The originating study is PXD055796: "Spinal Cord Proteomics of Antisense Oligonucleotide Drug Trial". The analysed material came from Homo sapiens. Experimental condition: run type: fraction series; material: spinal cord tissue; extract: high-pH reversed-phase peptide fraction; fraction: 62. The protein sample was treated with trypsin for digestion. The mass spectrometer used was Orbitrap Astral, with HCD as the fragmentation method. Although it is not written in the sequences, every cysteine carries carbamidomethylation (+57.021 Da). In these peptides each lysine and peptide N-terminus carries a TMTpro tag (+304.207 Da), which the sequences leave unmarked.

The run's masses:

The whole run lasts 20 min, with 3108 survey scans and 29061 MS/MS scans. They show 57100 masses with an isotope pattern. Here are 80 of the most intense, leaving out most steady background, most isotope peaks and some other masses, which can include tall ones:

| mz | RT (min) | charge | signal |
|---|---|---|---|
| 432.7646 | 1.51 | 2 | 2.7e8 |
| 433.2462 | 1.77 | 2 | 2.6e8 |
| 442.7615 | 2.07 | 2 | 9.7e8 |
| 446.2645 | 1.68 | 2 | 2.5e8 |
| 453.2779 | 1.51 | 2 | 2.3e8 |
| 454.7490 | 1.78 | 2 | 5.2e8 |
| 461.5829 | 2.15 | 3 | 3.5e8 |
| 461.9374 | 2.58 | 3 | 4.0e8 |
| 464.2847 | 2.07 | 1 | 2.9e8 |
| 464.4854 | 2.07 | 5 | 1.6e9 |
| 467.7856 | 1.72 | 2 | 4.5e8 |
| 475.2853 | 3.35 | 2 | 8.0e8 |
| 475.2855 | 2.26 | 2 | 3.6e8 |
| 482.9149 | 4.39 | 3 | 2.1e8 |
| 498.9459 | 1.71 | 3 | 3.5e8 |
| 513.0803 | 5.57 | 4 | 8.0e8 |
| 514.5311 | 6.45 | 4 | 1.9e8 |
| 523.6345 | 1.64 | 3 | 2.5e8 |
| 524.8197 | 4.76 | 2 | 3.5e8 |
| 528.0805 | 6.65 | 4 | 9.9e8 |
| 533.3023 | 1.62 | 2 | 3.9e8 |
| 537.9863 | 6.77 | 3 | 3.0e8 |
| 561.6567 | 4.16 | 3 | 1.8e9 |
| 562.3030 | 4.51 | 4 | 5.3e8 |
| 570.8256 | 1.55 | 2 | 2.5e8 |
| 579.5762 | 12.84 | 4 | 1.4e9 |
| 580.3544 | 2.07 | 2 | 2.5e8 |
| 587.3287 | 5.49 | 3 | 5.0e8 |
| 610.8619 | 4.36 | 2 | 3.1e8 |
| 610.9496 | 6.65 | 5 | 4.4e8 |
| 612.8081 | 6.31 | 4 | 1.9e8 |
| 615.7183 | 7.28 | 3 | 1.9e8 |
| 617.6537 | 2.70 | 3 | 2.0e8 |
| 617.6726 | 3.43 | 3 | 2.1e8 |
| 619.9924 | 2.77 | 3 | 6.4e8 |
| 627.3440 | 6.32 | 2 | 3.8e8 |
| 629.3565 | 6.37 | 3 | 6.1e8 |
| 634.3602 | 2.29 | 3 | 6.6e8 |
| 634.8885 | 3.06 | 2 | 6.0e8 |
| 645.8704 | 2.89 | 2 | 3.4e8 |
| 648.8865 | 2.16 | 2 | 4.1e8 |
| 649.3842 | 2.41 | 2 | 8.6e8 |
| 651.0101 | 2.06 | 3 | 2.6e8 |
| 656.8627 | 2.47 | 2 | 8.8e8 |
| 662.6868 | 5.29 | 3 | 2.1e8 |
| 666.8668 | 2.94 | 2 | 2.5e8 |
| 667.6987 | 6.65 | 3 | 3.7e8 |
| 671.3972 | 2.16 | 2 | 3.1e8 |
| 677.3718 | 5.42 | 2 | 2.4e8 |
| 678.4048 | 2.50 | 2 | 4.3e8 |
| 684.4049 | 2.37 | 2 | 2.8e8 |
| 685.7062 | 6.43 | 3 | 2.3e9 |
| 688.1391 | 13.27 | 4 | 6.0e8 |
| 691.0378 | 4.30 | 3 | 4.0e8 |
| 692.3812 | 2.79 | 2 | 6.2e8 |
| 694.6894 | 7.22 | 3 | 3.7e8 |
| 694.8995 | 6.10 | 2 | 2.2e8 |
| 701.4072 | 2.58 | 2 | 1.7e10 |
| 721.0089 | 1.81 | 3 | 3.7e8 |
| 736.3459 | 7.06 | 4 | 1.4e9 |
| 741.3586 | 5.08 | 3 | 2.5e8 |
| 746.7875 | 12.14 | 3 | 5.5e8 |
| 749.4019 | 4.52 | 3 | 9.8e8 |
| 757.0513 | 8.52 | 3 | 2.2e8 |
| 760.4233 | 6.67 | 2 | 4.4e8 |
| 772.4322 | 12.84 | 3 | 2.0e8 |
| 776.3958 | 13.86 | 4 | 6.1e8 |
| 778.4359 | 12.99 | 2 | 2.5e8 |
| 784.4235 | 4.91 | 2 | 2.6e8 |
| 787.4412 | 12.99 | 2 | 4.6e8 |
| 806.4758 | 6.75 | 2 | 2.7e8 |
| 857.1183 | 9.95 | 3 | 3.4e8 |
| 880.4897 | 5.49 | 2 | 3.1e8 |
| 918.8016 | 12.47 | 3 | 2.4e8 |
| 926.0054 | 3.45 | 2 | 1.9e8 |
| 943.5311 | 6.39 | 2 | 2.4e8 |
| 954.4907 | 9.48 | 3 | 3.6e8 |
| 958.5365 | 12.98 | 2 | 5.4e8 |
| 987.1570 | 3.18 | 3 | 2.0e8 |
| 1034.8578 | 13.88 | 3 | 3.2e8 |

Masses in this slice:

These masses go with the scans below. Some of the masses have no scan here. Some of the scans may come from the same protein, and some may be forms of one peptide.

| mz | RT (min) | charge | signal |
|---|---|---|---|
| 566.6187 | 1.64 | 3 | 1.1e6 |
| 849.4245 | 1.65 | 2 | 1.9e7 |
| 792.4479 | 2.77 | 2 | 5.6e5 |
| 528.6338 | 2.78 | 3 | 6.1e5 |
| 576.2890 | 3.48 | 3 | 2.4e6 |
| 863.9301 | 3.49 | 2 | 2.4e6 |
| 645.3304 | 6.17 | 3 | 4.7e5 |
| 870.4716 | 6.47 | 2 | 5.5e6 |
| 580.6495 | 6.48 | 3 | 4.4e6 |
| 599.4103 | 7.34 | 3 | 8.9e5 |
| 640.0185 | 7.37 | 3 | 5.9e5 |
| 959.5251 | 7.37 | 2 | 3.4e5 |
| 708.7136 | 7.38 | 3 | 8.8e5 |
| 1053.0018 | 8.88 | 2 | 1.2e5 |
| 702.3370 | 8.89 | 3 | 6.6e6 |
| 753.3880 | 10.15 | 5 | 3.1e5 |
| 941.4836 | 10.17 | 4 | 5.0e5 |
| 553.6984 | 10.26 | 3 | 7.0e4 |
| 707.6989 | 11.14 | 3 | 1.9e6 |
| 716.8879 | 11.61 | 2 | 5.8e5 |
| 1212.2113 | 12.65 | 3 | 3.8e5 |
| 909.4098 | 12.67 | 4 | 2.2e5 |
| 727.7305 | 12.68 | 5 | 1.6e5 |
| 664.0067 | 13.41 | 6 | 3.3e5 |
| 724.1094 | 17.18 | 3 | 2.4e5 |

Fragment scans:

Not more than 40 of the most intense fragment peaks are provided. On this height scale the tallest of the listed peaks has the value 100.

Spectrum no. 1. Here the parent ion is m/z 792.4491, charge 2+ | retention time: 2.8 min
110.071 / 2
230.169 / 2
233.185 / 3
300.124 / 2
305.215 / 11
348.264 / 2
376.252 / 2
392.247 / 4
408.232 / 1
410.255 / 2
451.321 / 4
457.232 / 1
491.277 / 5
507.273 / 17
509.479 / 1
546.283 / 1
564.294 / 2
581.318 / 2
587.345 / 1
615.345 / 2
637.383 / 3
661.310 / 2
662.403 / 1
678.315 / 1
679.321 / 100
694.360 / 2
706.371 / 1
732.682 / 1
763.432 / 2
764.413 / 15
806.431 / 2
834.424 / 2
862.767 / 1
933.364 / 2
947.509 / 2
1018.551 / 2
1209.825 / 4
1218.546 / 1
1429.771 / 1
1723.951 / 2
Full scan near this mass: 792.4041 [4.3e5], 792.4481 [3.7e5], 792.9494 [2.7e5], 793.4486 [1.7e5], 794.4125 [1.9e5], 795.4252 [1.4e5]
Top candidate: ADTNQLADK
Reliability: probable
Ions assigned:
305.215 cleaved tag
491.277 b(2)
451.321 y(1)
637.383 y(3)
947.509 b(6)
1018.551 b(7)
834.424 b(5)
376.252 b(1)
806.431 a(5)
706.371 b(4)

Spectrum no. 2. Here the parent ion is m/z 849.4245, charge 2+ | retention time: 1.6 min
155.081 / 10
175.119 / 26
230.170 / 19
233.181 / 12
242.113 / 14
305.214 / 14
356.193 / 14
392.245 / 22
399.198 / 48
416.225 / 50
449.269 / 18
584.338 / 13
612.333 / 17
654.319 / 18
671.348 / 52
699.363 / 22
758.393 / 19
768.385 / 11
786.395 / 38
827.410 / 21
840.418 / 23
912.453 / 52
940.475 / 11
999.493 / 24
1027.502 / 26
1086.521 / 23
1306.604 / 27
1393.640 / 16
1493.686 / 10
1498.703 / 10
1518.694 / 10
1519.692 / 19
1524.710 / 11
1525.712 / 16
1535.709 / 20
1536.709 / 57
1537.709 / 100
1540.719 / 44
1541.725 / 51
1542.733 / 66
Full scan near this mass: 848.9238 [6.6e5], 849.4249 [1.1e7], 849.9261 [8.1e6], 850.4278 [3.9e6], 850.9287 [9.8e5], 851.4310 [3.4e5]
Top candidate: SGYSSPGSPGTPGSR
Reliability: confident
Ions assigned:
912.453 y(10)
671.348 y(7)
416.225 y(4)
399.198 y(4)-NH3
786.395 b(5)
1306.604 y(14)
1027.502 b(8)
175.119 y(1)
999.493 y(11)
1086.521 y(12)
840.418 precursor-H2O++
392.245 b(1)
699.363 b(4)
449.269 b(2)
654.319 y(7)-NH3
612.333 b(3)
242.113 int. SPG
305.214 cleaved tag
584.338 a(3)
940.475 b(7)
768.385 b(5)-H2O
155.081 int. PG

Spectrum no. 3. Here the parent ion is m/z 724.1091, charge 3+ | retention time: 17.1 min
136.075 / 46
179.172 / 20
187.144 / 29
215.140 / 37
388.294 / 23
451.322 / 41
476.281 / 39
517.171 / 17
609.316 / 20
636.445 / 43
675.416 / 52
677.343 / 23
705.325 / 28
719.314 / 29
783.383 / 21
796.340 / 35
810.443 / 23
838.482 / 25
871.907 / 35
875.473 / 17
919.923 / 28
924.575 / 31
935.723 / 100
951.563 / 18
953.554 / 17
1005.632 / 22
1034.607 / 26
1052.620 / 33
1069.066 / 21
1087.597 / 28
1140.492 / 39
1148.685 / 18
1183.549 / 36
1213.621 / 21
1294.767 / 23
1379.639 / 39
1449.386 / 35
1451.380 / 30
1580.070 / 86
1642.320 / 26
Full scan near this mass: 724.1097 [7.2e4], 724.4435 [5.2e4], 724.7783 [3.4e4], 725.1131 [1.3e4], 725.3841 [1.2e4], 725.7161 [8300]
Top candidate: LWAYLTIQELLAK
Reliability: confident
Ions assigned:
675.416 b(3)
136.075 Imm-Y
451.322 y(1)
1052.620 b(6)
1034.607 b(6)-H2O
838.482 b(4)
1005.632 y(6)
951.563 b(5)

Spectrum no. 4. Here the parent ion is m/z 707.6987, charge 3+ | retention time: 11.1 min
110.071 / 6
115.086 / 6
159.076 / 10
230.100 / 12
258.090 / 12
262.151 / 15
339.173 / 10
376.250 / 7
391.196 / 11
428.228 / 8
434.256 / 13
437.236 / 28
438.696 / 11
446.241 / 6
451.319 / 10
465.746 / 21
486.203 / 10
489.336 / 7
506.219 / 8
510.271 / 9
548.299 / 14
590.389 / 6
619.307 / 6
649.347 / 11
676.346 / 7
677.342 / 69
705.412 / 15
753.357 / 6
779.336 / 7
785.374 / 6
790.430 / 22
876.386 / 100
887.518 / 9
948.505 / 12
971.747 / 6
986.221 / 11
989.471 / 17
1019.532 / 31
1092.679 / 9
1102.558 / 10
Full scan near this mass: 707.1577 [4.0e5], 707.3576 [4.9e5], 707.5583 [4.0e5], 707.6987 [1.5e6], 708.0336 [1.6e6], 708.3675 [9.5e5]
Top candidate: ENEITGALLPCLDESR
Reliability: confident
Ions assigned:
876.386 y(7)
677.342 b(3)
1019.532 b(7)
790.430 b(4)
989.471 y(8)
262.151 y(2)
548.299 b(2)
434.256 b(1)
258.090 int. PC
948.505 b(6)
391.196 y(3)
649.347 a(3)
438.696 y(7)++
159.076 int. TG
486.203 int. PCLD
1102.558 y(9)
506.219 y(4)
779.336 y(6)
619.307 y(5)

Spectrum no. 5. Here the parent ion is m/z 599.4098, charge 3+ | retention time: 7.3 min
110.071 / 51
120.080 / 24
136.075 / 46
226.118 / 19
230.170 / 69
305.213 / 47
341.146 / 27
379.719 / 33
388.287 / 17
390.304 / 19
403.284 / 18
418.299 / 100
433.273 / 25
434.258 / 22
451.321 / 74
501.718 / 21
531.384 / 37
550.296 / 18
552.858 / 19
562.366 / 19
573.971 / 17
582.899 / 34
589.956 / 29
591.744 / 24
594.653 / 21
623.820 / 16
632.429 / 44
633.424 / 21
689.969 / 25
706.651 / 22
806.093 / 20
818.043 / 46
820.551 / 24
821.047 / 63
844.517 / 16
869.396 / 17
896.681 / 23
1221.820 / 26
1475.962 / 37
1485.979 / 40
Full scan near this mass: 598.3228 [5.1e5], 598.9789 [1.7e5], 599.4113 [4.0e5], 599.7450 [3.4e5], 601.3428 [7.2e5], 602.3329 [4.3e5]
Top candidate: ILTPALKK
Reliability: confident
Ions assigned:
418.299 b(1)
451.321 y(1)
305.213 cleaved tag
632.429 b(3)
531.384 b(2)
582.899 y(5)++
689.969 y(7)++
633.424 y(6)++
390.304 a(1)

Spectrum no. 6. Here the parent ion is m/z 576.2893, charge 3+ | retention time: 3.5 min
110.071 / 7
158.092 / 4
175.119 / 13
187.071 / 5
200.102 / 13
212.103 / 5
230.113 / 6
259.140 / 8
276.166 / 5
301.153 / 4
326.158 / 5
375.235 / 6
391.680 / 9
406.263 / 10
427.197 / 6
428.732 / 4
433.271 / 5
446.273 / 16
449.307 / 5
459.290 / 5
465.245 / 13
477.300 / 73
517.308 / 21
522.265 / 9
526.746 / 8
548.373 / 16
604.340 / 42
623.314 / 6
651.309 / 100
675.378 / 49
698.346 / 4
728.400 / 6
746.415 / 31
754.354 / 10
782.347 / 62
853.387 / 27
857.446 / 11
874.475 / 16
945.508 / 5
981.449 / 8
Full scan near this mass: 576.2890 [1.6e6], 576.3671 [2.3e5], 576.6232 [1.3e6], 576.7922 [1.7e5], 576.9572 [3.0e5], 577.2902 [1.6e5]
Top candidate: CGEMAQAASAAVTR
Reliability: confident
Ions assigned:
651.309 b(3)
782.347 b(4)
675.378 y(7)
604.340 y(6)
746.415 y(8)
853.387 b(5)
517.308 y(5)
874.475 y(9)
446.273 y(4)
175.119 y(1)
200.102 int. AQ
465.245 b(1)
857.446 y(9)-NH3
754.354 a(4)
522.265 b(2)
259.140 y(2)-NH3
981.449 b(6)
375.235 y(3)
230.113 int. AAS
623.314 a(3)
728.400 y(8)-H2O
276.166 y(2)
945.508 y(10)
187.071 int. GE
212.103 int. AAS-H2O
301.153 int. AASA
428.732 y(9)-H2O++
158.092 y(1)-NH3

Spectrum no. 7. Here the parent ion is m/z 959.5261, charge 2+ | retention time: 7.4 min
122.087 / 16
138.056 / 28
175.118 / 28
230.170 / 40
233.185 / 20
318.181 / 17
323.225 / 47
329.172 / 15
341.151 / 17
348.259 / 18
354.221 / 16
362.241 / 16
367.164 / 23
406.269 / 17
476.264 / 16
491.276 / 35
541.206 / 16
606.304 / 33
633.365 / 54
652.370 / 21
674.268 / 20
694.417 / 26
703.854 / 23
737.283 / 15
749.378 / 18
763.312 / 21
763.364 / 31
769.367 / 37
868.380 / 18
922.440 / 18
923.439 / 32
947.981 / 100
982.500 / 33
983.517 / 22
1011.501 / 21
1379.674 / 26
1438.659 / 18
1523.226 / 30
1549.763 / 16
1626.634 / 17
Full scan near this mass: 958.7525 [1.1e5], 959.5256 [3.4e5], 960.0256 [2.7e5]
Top candidate: ADDYIEITGAGGK
Reliability: probable
Ions assigned:
769.367 b(4)
491.276 b(2)
606.304 b(3)
1011.501 b(6)
348.259 a(1)

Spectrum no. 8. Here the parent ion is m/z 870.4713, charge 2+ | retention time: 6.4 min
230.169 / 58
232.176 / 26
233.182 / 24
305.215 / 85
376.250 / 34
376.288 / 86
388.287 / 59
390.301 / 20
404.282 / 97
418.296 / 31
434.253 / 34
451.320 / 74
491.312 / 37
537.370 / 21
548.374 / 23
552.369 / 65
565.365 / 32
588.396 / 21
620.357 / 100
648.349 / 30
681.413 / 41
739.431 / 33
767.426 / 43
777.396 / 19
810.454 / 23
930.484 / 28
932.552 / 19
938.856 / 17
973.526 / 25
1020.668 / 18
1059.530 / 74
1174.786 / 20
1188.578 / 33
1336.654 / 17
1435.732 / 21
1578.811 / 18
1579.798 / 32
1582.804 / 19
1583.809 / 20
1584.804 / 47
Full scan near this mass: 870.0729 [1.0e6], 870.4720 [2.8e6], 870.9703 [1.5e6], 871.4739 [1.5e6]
Top candidate: VSEFYEETK
Reliability: confident
Ions assigned:
620.357 b(3)
404.282 b(1)
376.288 a(1)
305.215 cleaved tag
1059.530 b(6)
451.320 y(1)
552.369 y(2)
767.426 b(4)
681.413 y(3)
491.312 b(2)
739.431 a(4)
1188.578 b(7)
930.484 b(5)
973.526 y(5)
810.454 y(4)
1336.654 y(8)

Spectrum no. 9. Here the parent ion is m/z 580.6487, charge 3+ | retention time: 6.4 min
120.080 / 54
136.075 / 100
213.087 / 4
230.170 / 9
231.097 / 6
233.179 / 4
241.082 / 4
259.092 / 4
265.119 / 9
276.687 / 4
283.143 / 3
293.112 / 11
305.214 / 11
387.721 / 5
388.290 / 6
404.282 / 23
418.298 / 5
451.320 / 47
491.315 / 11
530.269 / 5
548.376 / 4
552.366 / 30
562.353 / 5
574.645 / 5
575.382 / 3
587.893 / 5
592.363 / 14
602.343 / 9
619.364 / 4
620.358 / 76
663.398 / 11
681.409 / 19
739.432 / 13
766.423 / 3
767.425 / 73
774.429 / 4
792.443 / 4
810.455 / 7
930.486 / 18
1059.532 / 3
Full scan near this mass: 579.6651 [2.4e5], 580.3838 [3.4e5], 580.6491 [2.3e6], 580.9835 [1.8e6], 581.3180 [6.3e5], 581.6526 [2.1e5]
Same neutral mass as scan 8, at another charge and at about the same time. Shared peaks include that scan's b(3), b(4), b(5), b(6), y(1), y(2), y(3) and y(4).
Top candidate: VSEFYEETK
Reliability: confident
Ions assigned:
136.075 Imm-Y
620.358 b(3)
767.425 b(4)
120.080 Imm-F
451.320 y(1)
552.366 y(2)
404.282 b(1)
681.409 y(3)
930.486 b(5)
592.363 a(3)
739.432 a(4)
305.214 cleaved tag
491.315 b(2)
293.112 int. YE
663.398 y(3)-H2O
265.119 int. YE-CO
602.343 b(3)-H2O
810.455 y(4)
231.097 int. ET
574.645 precursor-H2O+++
276.687 y(2)++
792.443 y(4)-H2O
259.092 int. EE
213.087 int. ET-H2O
241.082 int. EE-H2O
1059.532 b(6)

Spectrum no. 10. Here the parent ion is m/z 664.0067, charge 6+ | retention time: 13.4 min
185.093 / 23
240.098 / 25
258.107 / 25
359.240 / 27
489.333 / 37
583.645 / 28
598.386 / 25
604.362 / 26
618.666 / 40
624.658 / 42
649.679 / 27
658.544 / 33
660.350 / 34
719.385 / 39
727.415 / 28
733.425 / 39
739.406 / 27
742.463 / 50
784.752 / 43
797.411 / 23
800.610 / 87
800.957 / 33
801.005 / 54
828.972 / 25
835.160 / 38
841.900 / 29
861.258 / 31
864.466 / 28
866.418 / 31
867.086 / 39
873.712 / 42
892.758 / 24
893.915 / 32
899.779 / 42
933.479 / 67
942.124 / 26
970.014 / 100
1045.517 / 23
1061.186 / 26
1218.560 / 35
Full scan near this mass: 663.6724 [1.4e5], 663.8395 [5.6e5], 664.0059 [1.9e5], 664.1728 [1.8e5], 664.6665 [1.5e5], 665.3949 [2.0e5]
Top candidate: LADDVDLEQVANETHGHVGADLAALCSEAALQAIR isolated at M+2
Reliability: possible
Ions assigned:
933.479 b(6)
742.463 y(7)
719.385 b(4)
489.333 b(2)
359.240 y(3)
604.362 b(3)
797.411 y(23)+++

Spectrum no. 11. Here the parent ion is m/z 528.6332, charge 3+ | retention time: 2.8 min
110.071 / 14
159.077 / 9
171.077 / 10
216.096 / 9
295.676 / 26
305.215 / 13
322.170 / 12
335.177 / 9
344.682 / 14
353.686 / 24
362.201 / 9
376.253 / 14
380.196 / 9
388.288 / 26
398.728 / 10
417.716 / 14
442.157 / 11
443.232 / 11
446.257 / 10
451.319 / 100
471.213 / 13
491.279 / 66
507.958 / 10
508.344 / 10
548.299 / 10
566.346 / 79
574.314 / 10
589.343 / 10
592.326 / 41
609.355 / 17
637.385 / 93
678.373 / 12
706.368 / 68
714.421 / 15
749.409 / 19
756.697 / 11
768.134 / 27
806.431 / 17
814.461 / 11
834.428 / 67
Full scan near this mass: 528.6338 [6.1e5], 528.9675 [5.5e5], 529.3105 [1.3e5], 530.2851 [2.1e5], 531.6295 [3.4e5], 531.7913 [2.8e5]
Same neutral mass as scan 1, at another charge and at about the same time. Shared peaks include scan 1's b(1), b(2), b(4), b(5), y(1) and y(3).
Top candidate: ADTNQLADK
Reliability: confident
Ions assigned:
451.319 y(1)
637.385 y(3)
566.346 y(2)
706.368 b(4)
834.428 b(5)
491.279 b(2)
592.326 b(3)
806.431 a(5)
376.253 b(1)
305.215 cleaved tag
678.373 a(4)
574.314 b(3)-H2O
216.096 int. TN

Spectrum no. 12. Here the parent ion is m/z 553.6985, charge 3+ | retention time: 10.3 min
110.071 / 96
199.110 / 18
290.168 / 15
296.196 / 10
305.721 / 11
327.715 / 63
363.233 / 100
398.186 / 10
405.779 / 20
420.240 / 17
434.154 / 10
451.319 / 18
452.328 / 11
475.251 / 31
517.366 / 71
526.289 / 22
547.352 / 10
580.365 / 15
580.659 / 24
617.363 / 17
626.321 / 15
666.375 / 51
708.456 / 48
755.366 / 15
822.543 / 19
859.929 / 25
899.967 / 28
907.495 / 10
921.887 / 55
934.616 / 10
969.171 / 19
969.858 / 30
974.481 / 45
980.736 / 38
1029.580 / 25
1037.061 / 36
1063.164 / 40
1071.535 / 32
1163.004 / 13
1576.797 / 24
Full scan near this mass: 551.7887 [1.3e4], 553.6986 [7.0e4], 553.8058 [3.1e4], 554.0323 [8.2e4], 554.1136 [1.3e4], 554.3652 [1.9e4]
Top candidate: LVHAIIGSLK
Reliability: confident
Ions assigned:
363.233 b(4)++
110.071 Imm-H
517.366 b(2)
327.715 b(3)++
708.456 y(4)
451.319 y(1)
934.616 y(6)

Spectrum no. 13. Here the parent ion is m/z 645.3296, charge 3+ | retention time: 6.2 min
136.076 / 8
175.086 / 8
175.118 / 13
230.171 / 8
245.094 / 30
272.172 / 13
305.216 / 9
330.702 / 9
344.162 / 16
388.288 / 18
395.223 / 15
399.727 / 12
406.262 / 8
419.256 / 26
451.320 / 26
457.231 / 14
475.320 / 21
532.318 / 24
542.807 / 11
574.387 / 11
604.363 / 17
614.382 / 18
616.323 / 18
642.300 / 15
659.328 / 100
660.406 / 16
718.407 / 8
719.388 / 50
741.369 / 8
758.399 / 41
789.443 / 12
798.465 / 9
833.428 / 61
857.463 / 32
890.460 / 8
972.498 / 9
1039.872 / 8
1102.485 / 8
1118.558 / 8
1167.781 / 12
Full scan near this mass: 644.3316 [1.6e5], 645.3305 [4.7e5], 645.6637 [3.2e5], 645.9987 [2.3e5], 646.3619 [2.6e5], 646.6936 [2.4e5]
Top candidate: GIEDNPM[+15.9949]VVPLCNR
Reliability: confident
Ions assigned:
659.328 y(5)
833.428 b(5)
719.388 b(4)
758.399 y(6)
857.463 y(7)
245.094 int. PM[+15.9949]
475.320 b(2)
604.363 b(3)
344.162 int. PM[+15.9949]V
642.300 y(5)-NH3
175.118 y(1)
305.216 cleaved tag
741.369 y(6)-NH3

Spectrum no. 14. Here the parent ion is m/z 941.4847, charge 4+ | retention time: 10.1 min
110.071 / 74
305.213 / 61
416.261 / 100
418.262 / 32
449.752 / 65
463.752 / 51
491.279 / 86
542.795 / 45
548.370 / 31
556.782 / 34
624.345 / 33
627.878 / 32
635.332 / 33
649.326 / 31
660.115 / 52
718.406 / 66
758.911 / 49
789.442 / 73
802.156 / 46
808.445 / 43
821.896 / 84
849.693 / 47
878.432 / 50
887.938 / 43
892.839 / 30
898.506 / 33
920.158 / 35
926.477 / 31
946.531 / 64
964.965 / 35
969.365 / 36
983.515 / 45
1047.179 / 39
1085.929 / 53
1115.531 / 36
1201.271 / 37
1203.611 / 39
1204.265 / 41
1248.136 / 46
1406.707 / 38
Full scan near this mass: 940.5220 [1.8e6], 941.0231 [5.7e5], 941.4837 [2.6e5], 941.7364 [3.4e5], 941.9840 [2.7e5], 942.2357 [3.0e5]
Top candidate: ADVQAHGEGQEFSITCLVDEEEMKK
Reliability: probable
Ions assigned:
491.279 b(2)
821.896 b(13)-H2O++
110.071 Imm-H
789.442 b(5)
718.406 b(4)
305.213 cleaved tag
463.752 b(6)++
878.432 b(14)-H2O++
758.911 y(7)++
983.515 b(7)
808.445 y(8)++
1115.531 b(18)-NH3++
556.782 b(8)++
627.878 y(5)-H2O++
649.326 b(10)++

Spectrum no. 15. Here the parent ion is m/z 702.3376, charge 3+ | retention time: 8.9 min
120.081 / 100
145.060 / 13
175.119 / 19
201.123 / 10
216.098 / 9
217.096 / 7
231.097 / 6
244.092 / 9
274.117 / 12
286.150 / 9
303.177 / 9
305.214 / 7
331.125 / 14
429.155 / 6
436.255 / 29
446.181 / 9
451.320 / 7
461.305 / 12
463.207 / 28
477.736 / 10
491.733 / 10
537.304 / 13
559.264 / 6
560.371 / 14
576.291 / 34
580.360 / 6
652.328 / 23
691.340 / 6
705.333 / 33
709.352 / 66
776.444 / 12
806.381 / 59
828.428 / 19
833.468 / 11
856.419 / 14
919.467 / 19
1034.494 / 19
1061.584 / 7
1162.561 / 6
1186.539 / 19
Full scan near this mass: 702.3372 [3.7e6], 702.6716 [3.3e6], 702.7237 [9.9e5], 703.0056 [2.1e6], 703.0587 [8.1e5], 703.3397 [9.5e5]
Top candidate: MTN[+0.9840]GFSGADLTEICQR
Reliability: confident
Ions assigned:
120.081 Imm-F
709.352 b(4)
806.381 y(6)
576.291 y(4)
705.333 y(5)
436.255 b(1)
463.207 y(3)
652.328 b(3)
1186.539 b(9)
1034.494 y(8)
919.467 y(7)
175.119 y(1)
828.428 a(5)
856.419 b(5)
331.125 int. SGAD
537.304 b(2)
145.060 int. SG
216.098 int. SGA
303.177 y(2)
244.092 int. GAD
446.181 y(3)-NH3
286.150 y(2)-NH3
305.214 cleaved tag
1162.561 y(10)
691.340 b(4)-H2O
559.264 y(4)-NH3
231.097 int. TE

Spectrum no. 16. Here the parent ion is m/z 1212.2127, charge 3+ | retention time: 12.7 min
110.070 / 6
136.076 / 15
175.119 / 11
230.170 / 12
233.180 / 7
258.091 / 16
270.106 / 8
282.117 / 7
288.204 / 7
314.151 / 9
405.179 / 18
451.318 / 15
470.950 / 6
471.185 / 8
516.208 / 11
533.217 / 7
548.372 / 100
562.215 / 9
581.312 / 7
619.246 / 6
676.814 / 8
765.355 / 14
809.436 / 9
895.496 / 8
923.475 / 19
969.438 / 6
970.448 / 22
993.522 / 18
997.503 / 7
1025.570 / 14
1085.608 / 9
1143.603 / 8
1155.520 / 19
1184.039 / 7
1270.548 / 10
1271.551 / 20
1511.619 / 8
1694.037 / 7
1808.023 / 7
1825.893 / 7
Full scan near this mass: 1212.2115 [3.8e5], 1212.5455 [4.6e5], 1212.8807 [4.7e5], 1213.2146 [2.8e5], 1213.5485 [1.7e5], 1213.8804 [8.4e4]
Top candidate: GCQDFGWDPCFQPDGYEQTYAEMPK
Reliability: probable
Ions assigned:
548.372 y(2)
1155.520 b(7)
451.318 y(1)
136.076 Imm-Y
765.355 b(4)
1270.548 b(8)
562.215 int. PDGYE
270.106 int. PDG
1143.603 y(7)
533.217 int. PCFQ
969.438 b(6)

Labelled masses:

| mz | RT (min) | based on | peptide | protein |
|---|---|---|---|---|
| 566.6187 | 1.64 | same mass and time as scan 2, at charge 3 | SGYSSPGSPGTPGSR | MAPT |
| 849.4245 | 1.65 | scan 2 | SGYSSPGSPGTPGSR | MAPT |
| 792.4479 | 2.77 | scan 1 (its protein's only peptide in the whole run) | ADTNQLADK | TGOLN2 (rests on one peptide) |
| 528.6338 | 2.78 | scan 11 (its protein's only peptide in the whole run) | ADTNQLADK | TGOLN2 (rests on one peptide) |
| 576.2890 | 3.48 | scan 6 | CGEMAQAASAAVTR | VARS1 |
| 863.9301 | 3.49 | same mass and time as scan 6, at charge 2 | CGEMAQAASAAVTR | VARS1 |
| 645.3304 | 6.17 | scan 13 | GIEDNPM[+15.9949]VVPLCNR | VARS1 |
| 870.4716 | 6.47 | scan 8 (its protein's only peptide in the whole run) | VSEFYEETK | ASMTL (rests on one peptide) |
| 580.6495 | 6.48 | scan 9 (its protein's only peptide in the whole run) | VSEFYEETK | ASMTL (rests on one peptide) |
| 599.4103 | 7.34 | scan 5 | ILTPALKK | EEFSEC |
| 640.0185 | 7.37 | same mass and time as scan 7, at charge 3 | ADDYIEITGAGGK | SAMHD1 |
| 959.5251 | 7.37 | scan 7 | ADDYIEITGAGGK | SAMHD1 |
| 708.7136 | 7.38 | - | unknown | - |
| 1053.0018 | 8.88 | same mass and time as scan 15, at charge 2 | MTN[+0.9840]GFSGADLTEICQR | VCP |
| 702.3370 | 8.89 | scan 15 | MTN[+0.9840]GFSGADLTEICQR | VCP |
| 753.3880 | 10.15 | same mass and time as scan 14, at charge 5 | ADVQAHGEGQEFSITCLVDEEEMKK | ITIH1 |
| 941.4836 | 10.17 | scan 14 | ADVQAHGEGQEFSITCLVDEEEMKK | ITIH1 |
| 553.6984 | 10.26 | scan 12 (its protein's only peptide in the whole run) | LVHAIIGSLK | MED23 (rests on one peptide) |
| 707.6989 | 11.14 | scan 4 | ENEITGALLPCLDESR | SAMHD1 |
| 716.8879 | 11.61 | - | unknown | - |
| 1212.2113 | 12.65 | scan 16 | GCQDFGWDPCFQPDGYEQTYAEMPK | ITPA |
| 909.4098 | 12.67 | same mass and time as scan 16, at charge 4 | GCQDFGWDPCFQPDGYEQTYAEMPK | ITPA |
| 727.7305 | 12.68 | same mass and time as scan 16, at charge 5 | GCQDFGWDPCFQPDGYEQTYAEMPK | ITPA |
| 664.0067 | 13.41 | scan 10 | LADDVDLEQVANETHGHVGADLAALCSEAALQAIR isolated at M+2 (uncertain) | VCP, if the peptide is right |
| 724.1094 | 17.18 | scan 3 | LWAYLTIQELLAK | ITIH1 |

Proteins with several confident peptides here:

- Scans 3 and 14: 2 peptides of Inter-alpha-trypsin inhibitor heavy chain H1 (ITIH1, P19827). These scans cover residues 525-549 and 565-577 of its 911 residues.
- Scans 4 and 7: 2 peptides of Deoxynucleoside triphosphate triphosphohydrolase SAMHD1 (SAMHD1, Q9Y3Z3). These scans cover residues 70-85 and 393-405 of its 626 residues.
- Scans 6 and 13: 2 peptides of Valine--tRNA ligase (VARS1, P26640). These scans cover residues 652-665 and 682-695 of its 1264 residues.